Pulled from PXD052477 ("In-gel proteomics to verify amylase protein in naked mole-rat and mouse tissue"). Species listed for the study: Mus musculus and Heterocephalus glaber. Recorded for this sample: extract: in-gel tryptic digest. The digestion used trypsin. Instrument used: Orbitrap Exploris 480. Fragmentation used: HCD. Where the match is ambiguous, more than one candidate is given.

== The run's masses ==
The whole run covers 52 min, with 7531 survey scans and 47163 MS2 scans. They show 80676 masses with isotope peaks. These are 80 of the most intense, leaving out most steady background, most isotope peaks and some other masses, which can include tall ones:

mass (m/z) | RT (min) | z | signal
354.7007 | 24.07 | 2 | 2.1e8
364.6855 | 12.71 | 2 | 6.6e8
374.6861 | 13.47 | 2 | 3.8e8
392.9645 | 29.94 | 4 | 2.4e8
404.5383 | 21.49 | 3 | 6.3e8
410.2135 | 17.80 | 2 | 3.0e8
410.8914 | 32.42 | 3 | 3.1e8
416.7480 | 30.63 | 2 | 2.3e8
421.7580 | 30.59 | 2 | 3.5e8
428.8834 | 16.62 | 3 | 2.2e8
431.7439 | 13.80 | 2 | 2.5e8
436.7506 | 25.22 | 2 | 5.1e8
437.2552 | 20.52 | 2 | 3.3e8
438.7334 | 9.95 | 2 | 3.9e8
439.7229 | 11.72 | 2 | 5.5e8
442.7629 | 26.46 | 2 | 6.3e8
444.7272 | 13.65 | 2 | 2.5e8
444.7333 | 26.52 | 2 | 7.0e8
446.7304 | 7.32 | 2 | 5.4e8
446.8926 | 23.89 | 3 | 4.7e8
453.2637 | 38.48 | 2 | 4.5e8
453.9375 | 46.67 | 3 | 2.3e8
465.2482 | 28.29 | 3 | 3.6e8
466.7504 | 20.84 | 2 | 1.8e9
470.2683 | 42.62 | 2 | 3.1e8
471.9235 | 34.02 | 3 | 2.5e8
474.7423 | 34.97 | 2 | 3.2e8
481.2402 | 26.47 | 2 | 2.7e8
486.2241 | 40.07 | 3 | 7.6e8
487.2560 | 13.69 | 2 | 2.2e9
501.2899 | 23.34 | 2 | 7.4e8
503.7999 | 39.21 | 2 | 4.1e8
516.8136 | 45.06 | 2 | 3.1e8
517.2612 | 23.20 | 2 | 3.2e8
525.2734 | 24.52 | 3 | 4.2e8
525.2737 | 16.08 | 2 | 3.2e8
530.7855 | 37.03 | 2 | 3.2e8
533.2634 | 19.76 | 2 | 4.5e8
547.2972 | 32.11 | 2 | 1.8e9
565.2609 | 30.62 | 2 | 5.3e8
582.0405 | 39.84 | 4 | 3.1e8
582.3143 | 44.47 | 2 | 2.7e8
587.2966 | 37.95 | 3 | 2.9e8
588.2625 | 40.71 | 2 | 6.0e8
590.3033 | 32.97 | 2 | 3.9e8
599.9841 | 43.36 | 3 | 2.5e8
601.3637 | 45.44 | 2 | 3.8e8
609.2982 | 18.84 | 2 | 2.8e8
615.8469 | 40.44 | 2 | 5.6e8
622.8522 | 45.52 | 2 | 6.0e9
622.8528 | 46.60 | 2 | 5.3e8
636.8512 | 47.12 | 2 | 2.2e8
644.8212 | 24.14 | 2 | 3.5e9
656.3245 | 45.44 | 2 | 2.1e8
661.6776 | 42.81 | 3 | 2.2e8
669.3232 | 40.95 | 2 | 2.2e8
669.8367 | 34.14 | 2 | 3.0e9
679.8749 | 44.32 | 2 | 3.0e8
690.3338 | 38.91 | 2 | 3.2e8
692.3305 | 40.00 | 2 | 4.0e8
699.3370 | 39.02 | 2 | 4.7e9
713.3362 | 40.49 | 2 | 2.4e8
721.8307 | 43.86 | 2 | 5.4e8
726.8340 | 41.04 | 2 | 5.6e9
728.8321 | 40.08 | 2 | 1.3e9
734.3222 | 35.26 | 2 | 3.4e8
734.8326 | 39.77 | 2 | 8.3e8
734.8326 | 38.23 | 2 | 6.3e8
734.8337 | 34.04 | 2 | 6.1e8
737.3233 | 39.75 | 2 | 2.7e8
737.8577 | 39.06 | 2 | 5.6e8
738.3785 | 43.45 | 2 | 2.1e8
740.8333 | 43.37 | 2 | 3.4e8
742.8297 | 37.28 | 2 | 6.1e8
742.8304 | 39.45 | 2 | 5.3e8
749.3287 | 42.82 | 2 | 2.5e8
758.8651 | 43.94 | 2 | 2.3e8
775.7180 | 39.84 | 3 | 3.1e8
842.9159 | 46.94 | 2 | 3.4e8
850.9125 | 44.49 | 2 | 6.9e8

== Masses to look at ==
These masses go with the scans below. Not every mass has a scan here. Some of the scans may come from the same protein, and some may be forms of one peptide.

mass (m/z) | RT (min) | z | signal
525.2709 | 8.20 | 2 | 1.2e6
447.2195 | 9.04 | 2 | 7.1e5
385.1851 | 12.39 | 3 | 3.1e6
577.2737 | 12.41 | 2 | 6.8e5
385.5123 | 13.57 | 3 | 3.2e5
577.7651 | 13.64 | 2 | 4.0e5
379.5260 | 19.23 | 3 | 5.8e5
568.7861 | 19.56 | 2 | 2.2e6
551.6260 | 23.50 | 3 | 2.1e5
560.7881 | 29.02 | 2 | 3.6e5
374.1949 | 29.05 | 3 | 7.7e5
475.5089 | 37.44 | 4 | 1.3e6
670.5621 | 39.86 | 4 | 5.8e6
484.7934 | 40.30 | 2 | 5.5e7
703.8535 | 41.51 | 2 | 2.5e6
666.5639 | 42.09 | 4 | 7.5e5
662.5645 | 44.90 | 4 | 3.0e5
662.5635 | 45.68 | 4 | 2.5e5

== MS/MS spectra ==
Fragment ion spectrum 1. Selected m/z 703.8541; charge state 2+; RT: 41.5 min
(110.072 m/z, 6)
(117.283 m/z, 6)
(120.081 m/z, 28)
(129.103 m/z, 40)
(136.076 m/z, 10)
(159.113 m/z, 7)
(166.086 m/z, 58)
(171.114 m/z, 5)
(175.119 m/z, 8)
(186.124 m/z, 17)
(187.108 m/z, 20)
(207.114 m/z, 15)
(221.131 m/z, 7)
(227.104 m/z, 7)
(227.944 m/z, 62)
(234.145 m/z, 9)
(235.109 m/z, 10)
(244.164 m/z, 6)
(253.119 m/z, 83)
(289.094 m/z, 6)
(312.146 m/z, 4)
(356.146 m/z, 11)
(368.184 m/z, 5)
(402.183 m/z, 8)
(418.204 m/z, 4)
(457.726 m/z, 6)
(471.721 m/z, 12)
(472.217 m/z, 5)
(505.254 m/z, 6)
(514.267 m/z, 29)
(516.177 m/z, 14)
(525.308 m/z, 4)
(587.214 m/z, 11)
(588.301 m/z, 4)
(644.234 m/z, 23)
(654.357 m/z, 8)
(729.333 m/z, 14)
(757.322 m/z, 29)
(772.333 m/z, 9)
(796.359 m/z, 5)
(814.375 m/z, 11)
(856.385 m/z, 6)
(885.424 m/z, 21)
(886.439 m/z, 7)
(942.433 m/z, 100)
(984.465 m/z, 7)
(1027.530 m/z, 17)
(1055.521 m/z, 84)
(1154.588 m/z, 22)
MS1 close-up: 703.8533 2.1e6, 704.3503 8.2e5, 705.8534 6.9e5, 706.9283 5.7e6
Annotated peaks: 166.086 [y1], 253.119 [y2], 171.114 [b2], 525.308 [b5], 654.357 [b6], 814.375 [b7], 885.424 [b8], 942.433 [b9], 471.721 [b9^2], 1055.521 [b10], 1154.588 [b11], 235.109 [y2-18], 796.359 [b7-18], 1027.530 [a10], 159.113 [int VS-28], 186.124 [int GK], 187.108 [int VS], 227.104 [int PE], 356.146 [int PEE], 402.183 [int C[+57.0215]AGI], 516.177 [int PEEC[+57.0215]], 587.214 [int PEEC[+57.0215]A], 644.234 [int PEEC[+57.0215]AG], 120.081 [imm. F]
Top candidate: LGKPEEC[+57.0215]AGIVSF - 99%

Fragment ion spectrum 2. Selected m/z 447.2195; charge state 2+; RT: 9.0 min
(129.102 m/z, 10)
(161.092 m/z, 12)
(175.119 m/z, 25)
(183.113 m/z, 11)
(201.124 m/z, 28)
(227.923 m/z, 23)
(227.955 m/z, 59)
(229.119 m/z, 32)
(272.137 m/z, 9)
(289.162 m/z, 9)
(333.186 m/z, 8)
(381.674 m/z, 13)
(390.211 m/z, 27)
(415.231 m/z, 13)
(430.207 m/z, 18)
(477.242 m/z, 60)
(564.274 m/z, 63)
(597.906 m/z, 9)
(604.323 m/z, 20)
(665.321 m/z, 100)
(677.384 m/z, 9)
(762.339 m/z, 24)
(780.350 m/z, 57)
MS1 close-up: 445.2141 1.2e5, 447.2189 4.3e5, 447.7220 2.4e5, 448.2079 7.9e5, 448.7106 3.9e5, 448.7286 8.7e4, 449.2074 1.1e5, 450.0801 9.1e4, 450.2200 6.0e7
Annotated peaks: 175.119 [y1], 333.186 [y3], 390.211 [y4], 477.242 [y5], 564.274 [y6], 665.321 [y7], 780.350 [y8], 229.119 [b2], 762.339 [y8-18], 381.674 [y8-18^2], 201.124 [a2]
Top candidate: LDTSSGSAR - 99%

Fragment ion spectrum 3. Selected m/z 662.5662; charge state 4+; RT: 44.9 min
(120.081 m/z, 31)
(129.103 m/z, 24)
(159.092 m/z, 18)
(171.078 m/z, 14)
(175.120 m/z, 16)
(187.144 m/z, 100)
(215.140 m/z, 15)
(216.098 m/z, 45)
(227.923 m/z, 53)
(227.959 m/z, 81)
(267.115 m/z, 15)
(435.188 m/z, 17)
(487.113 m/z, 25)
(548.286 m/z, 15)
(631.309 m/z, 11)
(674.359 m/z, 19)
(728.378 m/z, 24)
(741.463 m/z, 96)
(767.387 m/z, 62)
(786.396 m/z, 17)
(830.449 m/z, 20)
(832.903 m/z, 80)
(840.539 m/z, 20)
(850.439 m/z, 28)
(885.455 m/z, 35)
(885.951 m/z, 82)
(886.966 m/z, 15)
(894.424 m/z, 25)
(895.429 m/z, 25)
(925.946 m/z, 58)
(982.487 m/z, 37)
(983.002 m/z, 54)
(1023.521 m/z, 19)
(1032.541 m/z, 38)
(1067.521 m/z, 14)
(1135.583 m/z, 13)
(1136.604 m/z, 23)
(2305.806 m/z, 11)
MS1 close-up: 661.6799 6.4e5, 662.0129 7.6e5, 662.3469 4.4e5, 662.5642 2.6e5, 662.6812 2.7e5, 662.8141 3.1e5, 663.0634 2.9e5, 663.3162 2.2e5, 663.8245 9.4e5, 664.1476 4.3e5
Annotated peaks: 175.120 [y1], 548.286 [y4], 674.359 [y11^2], 767.387 [y13^2], 832.903 [y14^2], 925.946 [y15^2], 982.487 [y16^2], 216.098 [b2], 435.188 [int SSM[+15.9949]L], 120.081 [imm. F], 159.092 [imm. W]
Top candidate: TNFSSM[+15.9949]LWMGEAREDSIKEIMR - 90%

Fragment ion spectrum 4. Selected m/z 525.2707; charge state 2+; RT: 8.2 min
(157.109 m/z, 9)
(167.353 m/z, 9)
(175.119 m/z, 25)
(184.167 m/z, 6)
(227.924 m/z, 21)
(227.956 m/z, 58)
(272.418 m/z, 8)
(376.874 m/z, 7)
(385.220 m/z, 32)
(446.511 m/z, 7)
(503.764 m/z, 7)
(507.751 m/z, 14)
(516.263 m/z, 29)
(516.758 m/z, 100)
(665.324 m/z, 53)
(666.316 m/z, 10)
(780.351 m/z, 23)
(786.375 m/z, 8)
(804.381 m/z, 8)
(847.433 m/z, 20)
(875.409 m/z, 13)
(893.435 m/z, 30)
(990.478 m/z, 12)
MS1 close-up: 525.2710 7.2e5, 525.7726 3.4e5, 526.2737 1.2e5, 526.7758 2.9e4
Compared with scan 2, this peptide measures about 156.10 Da heavier. Shared peaks include scan 2's y1, y7 and y8. Shifted by that mass: scan 2's b2 to 385.220 (b3 here).
Annotated peaks: 175.119 [y1], 665.324 [y7], 780.351 [y8], 893.435 [y9], 385.220 [b3], 804.381 [b8], 157.109 [y1-18], 786.375 [b8-18], 516.263 [precursor-18^2], 516.758 [precursor-17^2]
Top candidate: RLDTSSGSAR - 99%

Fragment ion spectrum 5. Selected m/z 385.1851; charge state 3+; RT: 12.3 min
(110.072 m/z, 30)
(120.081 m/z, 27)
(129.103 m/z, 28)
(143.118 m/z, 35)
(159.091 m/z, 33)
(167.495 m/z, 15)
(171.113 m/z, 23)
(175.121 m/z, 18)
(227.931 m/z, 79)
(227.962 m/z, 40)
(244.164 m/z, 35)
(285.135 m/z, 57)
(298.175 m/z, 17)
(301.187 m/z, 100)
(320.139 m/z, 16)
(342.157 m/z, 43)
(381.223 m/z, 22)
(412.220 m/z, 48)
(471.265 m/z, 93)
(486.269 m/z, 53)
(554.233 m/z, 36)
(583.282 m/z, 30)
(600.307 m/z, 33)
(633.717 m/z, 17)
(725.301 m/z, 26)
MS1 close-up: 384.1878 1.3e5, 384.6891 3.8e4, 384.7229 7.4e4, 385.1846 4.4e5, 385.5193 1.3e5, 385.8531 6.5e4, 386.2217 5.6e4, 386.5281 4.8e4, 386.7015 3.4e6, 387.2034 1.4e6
Annotated peaks: 244.164 [y2], 301.187 [y3], 486.269 [y5], 600.307 [y6], 285.135 [b2], 342.157 [b3], 554.233 [b5], 725.301 [b7], 129.103 [y1-18], 412.220 [y4-17], 583.282 [y6-17], 110.072 [imm. H], 120.081 [imm. F]
Top candidate: FHGPDNGQGPK - 99%

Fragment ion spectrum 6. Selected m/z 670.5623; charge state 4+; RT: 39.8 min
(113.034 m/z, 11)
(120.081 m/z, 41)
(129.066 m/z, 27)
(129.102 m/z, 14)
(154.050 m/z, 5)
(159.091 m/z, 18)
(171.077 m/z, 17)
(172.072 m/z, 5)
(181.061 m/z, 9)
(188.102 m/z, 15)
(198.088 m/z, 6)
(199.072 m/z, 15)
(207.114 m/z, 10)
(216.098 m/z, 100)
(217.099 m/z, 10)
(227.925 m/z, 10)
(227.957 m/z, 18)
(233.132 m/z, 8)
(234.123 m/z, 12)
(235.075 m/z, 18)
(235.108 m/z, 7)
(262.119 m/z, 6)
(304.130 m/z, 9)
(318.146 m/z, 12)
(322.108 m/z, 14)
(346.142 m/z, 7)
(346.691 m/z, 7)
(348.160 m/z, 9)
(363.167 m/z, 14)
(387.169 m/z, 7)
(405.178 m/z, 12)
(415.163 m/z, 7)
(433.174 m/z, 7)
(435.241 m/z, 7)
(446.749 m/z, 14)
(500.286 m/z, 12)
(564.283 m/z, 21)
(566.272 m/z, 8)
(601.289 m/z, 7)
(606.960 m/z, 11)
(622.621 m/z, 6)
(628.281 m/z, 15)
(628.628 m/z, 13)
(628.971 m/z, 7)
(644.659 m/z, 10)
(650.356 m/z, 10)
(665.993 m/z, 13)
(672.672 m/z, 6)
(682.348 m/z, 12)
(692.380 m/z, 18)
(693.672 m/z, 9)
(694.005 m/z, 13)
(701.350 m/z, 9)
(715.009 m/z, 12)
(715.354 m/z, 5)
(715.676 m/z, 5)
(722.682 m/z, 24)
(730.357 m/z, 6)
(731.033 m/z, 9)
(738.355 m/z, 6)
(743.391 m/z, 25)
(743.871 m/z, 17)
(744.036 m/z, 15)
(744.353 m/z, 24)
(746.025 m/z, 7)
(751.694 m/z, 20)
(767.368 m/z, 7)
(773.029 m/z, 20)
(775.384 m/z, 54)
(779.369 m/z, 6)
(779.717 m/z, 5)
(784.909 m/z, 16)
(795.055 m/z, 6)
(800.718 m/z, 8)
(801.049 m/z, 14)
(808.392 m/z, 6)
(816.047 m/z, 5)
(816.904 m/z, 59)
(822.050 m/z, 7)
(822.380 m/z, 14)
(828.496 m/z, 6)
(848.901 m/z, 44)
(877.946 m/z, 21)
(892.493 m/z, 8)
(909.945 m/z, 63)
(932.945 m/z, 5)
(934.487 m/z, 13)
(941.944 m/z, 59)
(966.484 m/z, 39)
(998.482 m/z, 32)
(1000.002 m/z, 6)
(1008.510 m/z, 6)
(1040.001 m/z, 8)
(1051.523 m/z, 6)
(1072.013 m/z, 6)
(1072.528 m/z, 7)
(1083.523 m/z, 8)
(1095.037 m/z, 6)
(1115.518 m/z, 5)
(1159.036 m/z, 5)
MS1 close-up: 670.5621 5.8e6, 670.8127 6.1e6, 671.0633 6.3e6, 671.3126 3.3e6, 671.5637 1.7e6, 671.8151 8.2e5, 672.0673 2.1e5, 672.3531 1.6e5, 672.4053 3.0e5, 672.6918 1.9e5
Annotated peaks: 435.241 [y3], 564.283 [y4], 692.380 [y5], 346.691 [y5^2], 892.493 [y7], 446.749 [y7^2], 682.348 [y11^2], 775.384 [y13^2], 1072.013 [y17^2], 715.009 [y17^3], 1115.518 [y18^2], 1159.036 [y19^2], 773.029 [y19^3], 822.050 [y20^3], 216.098 [b2], 363.167 [b3], 500.286 [y4-64], 828.496 [y7-64], 650.356 [y11-64^2], 738.355 [y12-17^2], 743.391 [y13-64^2], 1040.001 [y17-64^2], 1083.523 [y18-64^2], 198.088 [b2-18], 199.072 [b2-17], 346.142 [b3-17], 433.174 [b4-17], 188.102 [a2], 120.081 [imm. F], 159.091 [imm. W], 217.099 [b2+i], 822.380 [y20^3+i]
Top candidate: TNFSSMLW[+31.9898]MGEAREDSIKEIM[+15.9949]R - 20% / TNFSSMLWM[+31.9898]GEAREDSIKEIM[+15.9949]R - 10% / TNFSSM[+31.9898]LWMGEAREDSIKEIM[+15.9949]R - 5%
The doubt is over which residue is modified.

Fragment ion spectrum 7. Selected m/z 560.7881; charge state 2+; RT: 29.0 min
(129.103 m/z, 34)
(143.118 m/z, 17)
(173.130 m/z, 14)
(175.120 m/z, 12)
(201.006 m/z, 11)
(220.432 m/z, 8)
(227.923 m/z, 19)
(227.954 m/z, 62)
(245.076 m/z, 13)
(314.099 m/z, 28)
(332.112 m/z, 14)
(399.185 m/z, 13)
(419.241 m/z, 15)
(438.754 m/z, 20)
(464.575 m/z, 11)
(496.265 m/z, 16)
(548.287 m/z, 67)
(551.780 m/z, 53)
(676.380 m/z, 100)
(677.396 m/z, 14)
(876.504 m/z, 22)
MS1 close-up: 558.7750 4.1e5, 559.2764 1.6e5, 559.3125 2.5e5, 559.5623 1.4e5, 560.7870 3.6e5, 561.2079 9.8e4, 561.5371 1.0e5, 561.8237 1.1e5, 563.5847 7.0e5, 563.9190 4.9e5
Annotated peaks: 175.120 [y1], 419.241 [y3], 548.287 [y4], 676.380 [y5], 876.504 [y7], 438.754 [y7^2], 496.265 [y8^2], 245.076 [b2], 332.112 [b3], 314.099 [b3-18], 551.780 [precursor-18^2]
Top candidate: EDSIKEIMR - 99%

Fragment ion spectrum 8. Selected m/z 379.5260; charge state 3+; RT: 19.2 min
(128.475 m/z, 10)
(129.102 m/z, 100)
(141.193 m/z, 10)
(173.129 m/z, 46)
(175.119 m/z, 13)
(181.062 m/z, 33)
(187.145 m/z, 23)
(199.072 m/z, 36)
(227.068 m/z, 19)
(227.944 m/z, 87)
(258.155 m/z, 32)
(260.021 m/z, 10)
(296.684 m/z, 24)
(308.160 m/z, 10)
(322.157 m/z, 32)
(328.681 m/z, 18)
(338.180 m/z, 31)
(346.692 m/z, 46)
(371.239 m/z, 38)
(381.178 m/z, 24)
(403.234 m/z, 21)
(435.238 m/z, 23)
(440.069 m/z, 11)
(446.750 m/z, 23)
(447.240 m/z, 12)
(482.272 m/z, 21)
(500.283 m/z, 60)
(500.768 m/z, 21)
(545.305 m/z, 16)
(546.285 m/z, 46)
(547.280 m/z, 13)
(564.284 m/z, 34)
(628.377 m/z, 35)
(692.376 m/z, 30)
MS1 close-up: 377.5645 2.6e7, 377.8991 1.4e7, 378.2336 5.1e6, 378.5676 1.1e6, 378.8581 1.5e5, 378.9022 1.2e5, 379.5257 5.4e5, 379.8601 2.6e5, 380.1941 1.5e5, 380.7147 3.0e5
Compared with scan 7, the neutral mass is about 15.99 Da heavier. Shared peaks include scan 7's y1. Moved by the same mass, divided by the ion's charge: scan 7's y3 to 435.238, y4 to 564.284, y5 to 692.376, y7^2 to 446.750.
Annotated peaks: 175.119 [y1], 322.157 [y2], 435.238 [y3], 564.284 [y4], 692.376 [y5], 346.692 [y5^2], 403.234 [y6^2], 446.750 [y7^2], 258.155 [y2-64], 371.239 [y3-64], 500.283 [y4-64], 628.377 [y5-64], 338.180 [y5-17^2], 227.068 [b2-18]
Top candidate: EDSIKEIM[+15.9949]R - 99%

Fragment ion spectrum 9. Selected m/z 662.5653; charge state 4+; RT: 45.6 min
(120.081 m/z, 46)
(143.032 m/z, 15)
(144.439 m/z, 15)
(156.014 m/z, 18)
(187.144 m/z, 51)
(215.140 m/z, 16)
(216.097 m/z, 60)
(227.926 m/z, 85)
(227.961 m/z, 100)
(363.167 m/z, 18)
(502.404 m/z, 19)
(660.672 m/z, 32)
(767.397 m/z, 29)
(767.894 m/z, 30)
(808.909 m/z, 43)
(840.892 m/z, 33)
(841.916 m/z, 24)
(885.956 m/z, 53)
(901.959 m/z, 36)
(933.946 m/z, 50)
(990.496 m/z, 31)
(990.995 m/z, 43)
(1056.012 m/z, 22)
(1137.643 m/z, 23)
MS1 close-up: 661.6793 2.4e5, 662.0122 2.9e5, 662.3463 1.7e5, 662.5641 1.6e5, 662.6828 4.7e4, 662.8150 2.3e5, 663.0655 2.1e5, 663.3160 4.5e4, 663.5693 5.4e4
Annotated peaks: 767.397 [y13^2], 840.892 [y14^2], 933.946 [y15^2], 990.496 [y16^2], 660.672 [y16^3], 1056.012 [y17^2], 216.097 [b2], 363.167 [b3], 808.909 [y14-64^2], 120.081 [imm. F], 767.894 [y13^2+i], 990.995 [y16^2+i]
Top candidate: TNFSSMLWM[+15.9949]GEAREDSIKEIMR - 80% / TNFSSMLWMGEAREDSIKEIM[+15.9949]R - 5%
The doubt is over which residue is modified.

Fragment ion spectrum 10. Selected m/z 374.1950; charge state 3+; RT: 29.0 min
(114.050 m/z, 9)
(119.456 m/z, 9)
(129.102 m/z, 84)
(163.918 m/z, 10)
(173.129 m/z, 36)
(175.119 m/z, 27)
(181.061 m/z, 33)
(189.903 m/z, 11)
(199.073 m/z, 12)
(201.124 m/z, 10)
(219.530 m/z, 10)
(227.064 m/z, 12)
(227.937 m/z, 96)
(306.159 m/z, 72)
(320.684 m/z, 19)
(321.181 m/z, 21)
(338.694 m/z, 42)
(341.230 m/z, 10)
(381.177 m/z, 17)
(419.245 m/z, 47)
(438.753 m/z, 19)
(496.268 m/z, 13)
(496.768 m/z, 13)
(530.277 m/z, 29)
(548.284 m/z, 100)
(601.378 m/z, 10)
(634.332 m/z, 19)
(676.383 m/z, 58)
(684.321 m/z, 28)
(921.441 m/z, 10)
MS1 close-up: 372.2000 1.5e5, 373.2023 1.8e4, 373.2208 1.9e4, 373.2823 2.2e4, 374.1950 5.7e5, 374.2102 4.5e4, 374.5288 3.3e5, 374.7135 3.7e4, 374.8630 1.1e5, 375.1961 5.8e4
The same neutral mass as scan 7, at another charge and at about the same time. Recurring here: that scan's y1, y3, y4, y5, y7^2 and y8^2.
Annotated peaks: 175.119 [y1], 306.159 [y2], 419.245 [y3], 548.284 [y4], 676.383 [y5], 338.694 [y5^2], 438.753 [y7^2], 496.268 [y8^2], 530.277 [y4-18], 227.064 [b2-18], 684.321 [b6-18], 173.129 [int SI-28], 201.124 [int SI], 496.768 [y8^2+i]
Top candidate: EDSIKEIMR - 99%

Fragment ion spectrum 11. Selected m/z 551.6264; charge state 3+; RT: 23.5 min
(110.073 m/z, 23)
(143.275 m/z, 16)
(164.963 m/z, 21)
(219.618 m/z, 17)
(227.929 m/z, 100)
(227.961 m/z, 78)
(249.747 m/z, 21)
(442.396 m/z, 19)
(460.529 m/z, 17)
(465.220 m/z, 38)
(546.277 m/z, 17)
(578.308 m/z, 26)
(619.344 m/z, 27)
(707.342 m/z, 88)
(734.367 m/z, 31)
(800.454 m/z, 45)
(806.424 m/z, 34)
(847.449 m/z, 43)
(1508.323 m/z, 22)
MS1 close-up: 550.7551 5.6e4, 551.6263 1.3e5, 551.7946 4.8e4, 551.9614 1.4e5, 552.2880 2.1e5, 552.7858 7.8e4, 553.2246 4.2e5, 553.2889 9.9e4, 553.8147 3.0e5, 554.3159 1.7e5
Annotated peaks: 619.344 [y5], 734.367 [y6], 847.449 [y7], 465.220 [b4], 578.308 [b5], 707.342 [b6], 806.424 [b7], 110.073 [imm. H]
Top candidate: HQQALEVIDTNKEK - 90%

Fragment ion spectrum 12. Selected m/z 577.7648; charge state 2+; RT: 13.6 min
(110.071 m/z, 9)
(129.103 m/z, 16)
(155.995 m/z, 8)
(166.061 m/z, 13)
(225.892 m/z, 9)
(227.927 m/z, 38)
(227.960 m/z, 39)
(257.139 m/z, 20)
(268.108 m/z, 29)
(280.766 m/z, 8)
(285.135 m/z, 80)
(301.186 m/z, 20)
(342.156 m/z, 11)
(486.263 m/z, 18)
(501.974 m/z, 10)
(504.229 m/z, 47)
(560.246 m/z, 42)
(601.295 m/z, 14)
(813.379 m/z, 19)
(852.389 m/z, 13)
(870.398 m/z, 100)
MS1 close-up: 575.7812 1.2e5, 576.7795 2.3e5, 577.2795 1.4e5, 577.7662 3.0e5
Against scan 5, this peptide measures about 0.98 Da heavier. Shared peaks include scan 5's b2, b3, y3 and y5. Moved by the same mass: that scan's y6 to 601.295.
Annotated peaks: 301.186 [y3], 486.263 [y5], 601.295 [y6], 813.379 [y8], 870.398 [y9], 504.229 [y10^2], 285.135 [b2], 342.156 [b3], 129.103 [y1-18], 852.389 [y9-18], 257.139 [a2], 110.071 [imm. H]
Top candidate: FHGPDN[+0.9840]GQGPK - 95%

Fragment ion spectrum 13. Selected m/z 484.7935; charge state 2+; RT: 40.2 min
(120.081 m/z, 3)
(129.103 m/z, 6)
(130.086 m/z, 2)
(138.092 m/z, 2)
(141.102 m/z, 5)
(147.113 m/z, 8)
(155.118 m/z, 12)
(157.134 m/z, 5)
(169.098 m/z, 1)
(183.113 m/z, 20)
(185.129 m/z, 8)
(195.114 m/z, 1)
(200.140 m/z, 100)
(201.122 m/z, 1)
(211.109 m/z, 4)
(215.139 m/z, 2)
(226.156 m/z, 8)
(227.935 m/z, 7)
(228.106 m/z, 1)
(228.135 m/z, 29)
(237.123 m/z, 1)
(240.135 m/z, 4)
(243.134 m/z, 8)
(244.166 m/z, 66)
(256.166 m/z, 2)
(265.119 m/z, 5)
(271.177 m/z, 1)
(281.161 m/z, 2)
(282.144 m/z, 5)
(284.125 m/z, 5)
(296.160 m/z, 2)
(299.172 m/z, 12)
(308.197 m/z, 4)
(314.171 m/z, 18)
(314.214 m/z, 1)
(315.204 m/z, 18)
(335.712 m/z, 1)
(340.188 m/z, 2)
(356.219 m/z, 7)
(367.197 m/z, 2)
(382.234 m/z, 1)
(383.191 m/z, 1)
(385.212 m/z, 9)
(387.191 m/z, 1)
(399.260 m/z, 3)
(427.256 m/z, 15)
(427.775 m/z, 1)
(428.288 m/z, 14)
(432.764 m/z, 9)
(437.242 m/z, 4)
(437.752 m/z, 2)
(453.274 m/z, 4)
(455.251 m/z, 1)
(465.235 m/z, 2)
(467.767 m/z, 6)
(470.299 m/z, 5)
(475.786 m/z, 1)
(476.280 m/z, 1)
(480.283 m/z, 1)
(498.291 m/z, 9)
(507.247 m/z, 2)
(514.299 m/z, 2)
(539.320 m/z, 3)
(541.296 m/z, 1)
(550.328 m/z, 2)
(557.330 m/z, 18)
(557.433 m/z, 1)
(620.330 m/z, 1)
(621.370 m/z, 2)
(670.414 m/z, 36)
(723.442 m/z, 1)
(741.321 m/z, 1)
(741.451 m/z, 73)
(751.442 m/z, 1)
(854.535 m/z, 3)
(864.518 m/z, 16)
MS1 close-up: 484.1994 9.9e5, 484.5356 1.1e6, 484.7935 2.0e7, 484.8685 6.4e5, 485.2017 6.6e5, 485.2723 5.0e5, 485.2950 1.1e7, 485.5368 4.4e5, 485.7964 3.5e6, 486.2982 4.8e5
Annotated peaks: 147.113 [y1], 244.166 [y2], 315.204 [y3], 428.288 [y4], 557.330 [y5], 670.414 [y6], 335.712 [y6^2], 741.451 [y7], 854.535 [y8], 427.775 [y8^2], 228.135 [b2], 299.172 [b3], 541.296 [b5], 129.103 [y1-18], 130.086 [y1-17], 226.156 [y2-18], 539.320 [y5-18], 723.442 [y7-18], 211.109 [b2-17], 281.161 [b3-18], 282.144 [b3-17], 200.140 [a2], 271.177 [a3], 475.786 [precursor-18^2], 476.280 [precursor-17^2], 141.102 [int AP-28], 157.134 [int LA-28], 169.098 [int AP], 185.129 [int LA], 215.139 [int LE-28], 243.134 [int LE], 296.160 [int ALE-18], 314.171 [int ALE], 356.219 [int LEL], 427.256 [int LALE]
Top candidate: NLALELAPK - 99%

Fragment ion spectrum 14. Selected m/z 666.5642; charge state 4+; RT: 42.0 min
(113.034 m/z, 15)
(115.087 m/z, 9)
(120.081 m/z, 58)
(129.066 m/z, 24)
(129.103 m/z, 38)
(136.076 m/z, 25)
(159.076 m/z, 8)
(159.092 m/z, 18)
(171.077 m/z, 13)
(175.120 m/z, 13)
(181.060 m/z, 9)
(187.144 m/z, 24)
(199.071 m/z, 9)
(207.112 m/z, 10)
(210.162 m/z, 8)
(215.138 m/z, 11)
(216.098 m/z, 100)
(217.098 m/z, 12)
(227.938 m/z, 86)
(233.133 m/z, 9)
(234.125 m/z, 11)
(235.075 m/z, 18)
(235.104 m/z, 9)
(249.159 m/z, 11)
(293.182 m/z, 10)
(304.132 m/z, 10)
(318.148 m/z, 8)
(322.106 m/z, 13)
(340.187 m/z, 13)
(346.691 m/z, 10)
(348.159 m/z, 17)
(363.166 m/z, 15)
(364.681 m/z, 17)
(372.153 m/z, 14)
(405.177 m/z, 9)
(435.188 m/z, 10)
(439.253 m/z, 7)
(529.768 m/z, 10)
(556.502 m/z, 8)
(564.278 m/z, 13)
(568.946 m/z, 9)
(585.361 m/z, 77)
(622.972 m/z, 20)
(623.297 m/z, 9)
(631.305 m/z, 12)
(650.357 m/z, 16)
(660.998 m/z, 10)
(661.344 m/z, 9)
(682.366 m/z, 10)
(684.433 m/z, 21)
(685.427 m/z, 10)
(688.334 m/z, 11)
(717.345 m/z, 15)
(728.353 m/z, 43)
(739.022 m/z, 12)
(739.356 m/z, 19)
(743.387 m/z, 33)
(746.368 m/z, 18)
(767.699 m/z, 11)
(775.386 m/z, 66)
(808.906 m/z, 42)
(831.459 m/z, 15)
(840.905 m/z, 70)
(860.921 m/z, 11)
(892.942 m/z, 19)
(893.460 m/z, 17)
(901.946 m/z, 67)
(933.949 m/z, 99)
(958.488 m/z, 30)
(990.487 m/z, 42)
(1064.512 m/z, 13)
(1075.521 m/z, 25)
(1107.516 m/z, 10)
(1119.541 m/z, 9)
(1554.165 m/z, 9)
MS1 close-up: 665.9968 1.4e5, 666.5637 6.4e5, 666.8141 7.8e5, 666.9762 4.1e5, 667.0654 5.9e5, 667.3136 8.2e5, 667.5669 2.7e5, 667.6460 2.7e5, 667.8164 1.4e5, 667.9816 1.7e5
Compared with scan 3, this peptide measures about 15.99 Da heavier. The peaks in common include that scan's b2 and y1. Moved by the same mass, divided by the ion's charge: that scan's y4 to 564.278, y11^2 to 682.366, y13^2 to 775.386, y14^2 to 840.905, y15^2 to 933.949.
Annotated peaks: 175.120 [y1], 564.278 [y4], 346.691 [y5^2], 682.366 [y11^2], 775.386 [y13^2], 840.905 [y14^2], 933.949 [y15^2], 622.972 [y15^3], 990.487 [y16^2], 1107.516 [y18^2], 767.699 [y19^3], 216.098 [b2], 363.166 [b3], 1119.541 [y9-17], 650.357 [y11-64^2], 743.387 [y13-64^2], 808.906 [y14-64^2], 901.946 [y15-64^2], 958.488 [y16-64^2], 1075.521 [y18-64^2], 199.071 [b2-17], 322.106 [int SSM[+15.9949]], 348.159 [int SM[+15.9949]L], 435.188 [int SSM[+15.9949]L], 120.081 [imm. F], 159.092 [imm. W]
Top candidate: TNFSSM[+15.9949]LWMGEAREDSIKEIM[+15.9949]R - 99%

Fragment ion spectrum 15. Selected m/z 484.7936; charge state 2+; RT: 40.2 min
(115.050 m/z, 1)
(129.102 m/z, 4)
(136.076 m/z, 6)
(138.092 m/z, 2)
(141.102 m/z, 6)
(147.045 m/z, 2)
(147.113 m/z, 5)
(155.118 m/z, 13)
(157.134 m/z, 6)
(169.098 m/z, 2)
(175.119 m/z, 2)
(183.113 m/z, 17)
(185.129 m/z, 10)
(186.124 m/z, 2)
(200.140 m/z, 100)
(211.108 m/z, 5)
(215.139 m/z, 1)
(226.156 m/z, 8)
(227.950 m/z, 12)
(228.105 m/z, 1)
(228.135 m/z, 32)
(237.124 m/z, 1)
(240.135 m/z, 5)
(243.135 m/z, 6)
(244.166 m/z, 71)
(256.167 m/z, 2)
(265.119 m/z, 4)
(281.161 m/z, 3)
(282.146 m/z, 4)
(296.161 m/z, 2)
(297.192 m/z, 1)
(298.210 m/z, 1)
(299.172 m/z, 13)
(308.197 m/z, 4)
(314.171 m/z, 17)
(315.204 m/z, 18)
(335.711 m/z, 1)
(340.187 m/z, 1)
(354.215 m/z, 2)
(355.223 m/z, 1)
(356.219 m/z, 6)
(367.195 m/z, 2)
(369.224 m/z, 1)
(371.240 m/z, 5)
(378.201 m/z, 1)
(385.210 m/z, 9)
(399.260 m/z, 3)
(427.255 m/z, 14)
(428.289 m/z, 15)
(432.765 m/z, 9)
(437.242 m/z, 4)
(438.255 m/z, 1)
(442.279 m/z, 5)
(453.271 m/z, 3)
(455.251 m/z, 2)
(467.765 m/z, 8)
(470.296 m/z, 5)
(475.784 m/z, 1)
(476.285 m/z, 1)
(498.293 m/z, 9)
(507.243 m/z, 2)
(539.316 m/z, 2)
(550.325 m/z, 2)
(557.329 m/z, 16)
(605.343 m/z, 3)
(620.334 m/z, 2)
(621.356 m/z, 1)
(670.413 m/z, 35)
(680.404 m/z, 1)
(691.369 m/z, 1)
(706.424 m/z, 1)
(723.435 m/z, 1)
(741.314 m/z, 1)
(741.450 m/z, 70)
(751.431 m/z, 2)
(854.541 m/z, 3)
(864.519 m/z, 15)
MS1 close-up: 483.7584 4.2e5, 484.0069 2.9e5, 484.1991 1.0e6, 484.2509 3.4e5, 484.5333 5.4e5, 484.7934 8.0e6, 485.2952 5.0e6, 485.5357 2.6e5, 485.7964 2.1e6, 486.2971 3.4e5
Same precursor as scan 13 and at about the same time. Recurring here: scan 13's y2, y3, y4, y5, y6, y6^2, y7 and y8.
Annotated peaks: 147.113 [y1], 244.166 [y2], 315.204 [y3], 428.289 [y4], 557.329 [y5], 670.413 [y6], 335.711 [y6^2], 741.450 [y7], 854.541 [y8], 228.135 [b2], 299.172 [b3], 129.102 [y1-18], 226.156 [y2-18], 297.192 [y3-18], 539.316 [y5-18], 723.435 [y7-18], 211.108 [b2-17], 281.161 [b3-18], 282.146 [b3-17], 200.140 [a2], 475.784 [precursor-18^2], 476.285 [precursor-17^2], 141.102 [int AP-28], 157.134 [int LA-28], 169.098 [int AP], 185.129 [int LA], 215.139 [int LE-28], 243.135 [int LE], 296.161 [int ALE-18], 314.171 [int ALE], 356.219 [int LEL], 427.255 [int LALE]
Top candidate: NLALELAPK - 99%

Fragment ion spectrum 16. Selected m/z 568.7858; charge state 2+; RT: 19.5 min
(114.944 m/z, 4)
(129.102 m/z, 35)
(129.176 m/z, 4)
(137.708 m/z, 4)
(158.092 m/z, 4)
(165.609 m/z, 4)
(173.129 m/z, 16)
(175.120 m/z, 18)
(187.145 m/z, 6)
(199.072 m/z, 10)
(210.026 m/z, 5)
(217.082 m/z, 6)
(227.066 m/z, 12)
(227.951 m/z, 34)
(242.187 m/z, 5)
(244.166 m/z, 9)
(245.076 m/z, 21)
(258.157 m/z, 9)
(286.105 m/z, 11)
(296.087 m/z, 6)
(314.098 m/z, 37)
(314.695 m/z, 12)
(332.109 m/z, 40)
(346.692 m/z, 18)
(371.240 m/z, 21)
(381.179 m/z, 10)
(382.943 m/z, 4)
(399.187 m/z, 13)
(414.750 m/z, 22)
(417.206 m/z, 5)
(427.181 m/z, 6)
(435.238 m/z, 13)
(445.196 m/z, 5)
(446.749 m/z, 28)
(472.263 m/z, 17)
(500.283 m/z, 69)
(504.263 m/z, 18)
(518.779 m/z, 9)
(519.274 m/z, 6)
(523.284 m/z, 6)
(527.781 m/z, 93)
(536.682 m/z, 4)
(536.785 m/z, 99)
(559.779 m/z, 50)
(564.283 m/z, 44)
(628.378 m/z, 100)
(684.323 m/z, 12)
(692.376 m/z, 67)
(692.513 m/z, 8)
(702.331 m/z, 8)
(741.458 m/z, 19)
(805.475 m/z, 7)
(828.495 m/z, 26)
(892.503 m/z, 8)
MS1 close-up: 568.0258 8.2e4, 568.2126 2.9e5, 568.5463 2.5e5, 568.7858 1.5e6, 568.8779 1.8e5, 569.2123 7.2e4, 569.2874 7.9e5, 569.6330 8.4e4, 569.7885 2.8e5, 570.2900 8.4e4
The same neutral mass as scan 8, at another charge and at about the same time. Shared peaks include that scan's y1, y3, y4, y5, y5^2 and y7^2.
Annotated peaks: 175.120 [y1], 435.238 [y3], 564.283 [y4], 692.376 [y5], 346.692 [y5^2], 892.503 [y7], 446.749 [y7^2], 504.263 [y8^2], 245.076 [b2], 332.109 [b3], 445.196 [b4], 702.331 [b6], 158.092 [y1-17], 258.157 [y2-64], 371.240 [y3-64], 500.283 [y4-64], 628.378 [y5-64], 314.695 [y5-64^2], 741.458 [y6-64], 828.495 [y7-64], 414.750 [y7-64^2], 472.263 [y8-64^2], 227.066 [b2-18], 314.098 [b3-18], 427.181 [b4-18], 684.323 [b6-18], 217.082 [a2], 536.785 [precursor-64^2], 559.779 [precursor-18^2]
Top candidate: EDSIKEIM[+15.9949]R - 99%

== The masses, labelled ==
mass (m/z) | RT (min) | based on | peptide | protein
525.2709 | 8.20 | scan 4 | RLDTSSGSAR | Msrb2
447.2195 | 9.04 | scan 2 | LDTSSGSAR | Msrb2
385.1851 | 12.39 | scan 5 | FHGPDNGQGPK | Thioredoxin-like protein 1 (G5APR5)
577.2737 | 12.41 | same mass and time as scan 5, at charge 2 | FHGPDNGQGPK | Thioredoxin-like protein 1 (G5APR5)
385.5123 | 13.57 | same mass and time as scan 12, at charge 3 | FHGPDN[+0.9840]GQGPK | Thioredoxin-like protein 1 (G5APR5)
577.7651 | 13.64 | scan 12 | FHGPDN[+0.9840]GQGPK | Thioredoxin-like protein 1 (G5APR5)
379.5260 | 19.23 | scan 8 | EDSIKEIM[+15.9949]R | Dehydrogenase/reductase SDR family member 4 (A0AAX6RNX4)
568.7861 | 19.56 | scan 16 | EDSIKEIM[+15.9949]R | Dehydrogenase/reductase SDR family member 4 (A0AAX6RNX4)
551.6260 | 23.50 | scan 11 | HQQALEVIDTNKEK | Scrn3
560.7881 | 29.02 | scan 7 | EDSIKEIMR | Dehydrogenase/reductase SDR family member 4 (A0AAX6RNX4)
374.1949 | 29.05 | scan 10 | EDSIKEIMR | Dehydrogenase/reductase SDR family member 4 (A0AAX6RNX4)
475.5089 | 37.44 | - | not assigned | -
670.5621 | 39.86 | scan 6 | TNFSSMLW[+31.9898]MGEAREDSIKEIM[+15.9949]R (only a guess) | Dehydrogenase/reductase SDR family member 4 (A0AAX6RNX4), if the peptide is right
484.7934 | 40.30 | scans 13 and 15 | NLALELAPK | Dehydrogenase/reductase SDR family member 4 (A0AAX6RNX4)
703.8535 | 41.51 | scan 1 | LGKPEEC[+57.0215]AGIVSF | Dehydrogenase/reductase SDR family member 4 (A0AAX6RNX4)
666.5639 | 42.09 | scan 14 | TNFSSM[+15.9949]LWMGEAREDSIKEIM[+15.9949]R | Dehydrogenase/reductase SDR family member 4 (A0AAX6RNX4)
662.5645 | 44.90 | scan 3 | TNFSSM[+15.9949]LWMGEAREDSIKEIMR | Dehydrogenase/reductase SDR family member 4 (A0AAX6RNX4)
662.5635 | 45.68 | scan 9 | TNFSSMLWM[+15.9949]GEAREDSIKEIMR (site uncertain) | Dehydrogenase/reductase SDR family member 4 (A0AAX6RNX4)

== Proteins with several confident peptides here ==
- Scans 1, 3, 7, 8, 9, 10, 13, 14, 15 and 16: 4 peptides of Dehydrogenase/reductase SDR family member 4 (LOC101708169, A0AAX6RNX4, Heterocephalus glaber). These scans cover residues 199-207, 221-242 and 246-258 of its 282 residues. Scan 6 may belong here too.
- Scans 2 and 4: 2 peptides of Peptide-methionine (R)-S-oxide reductase (Msrb2, A0AAX6PVF8, Heterocephalus glaber). These scans cover residues 142-151 of its 192 residues.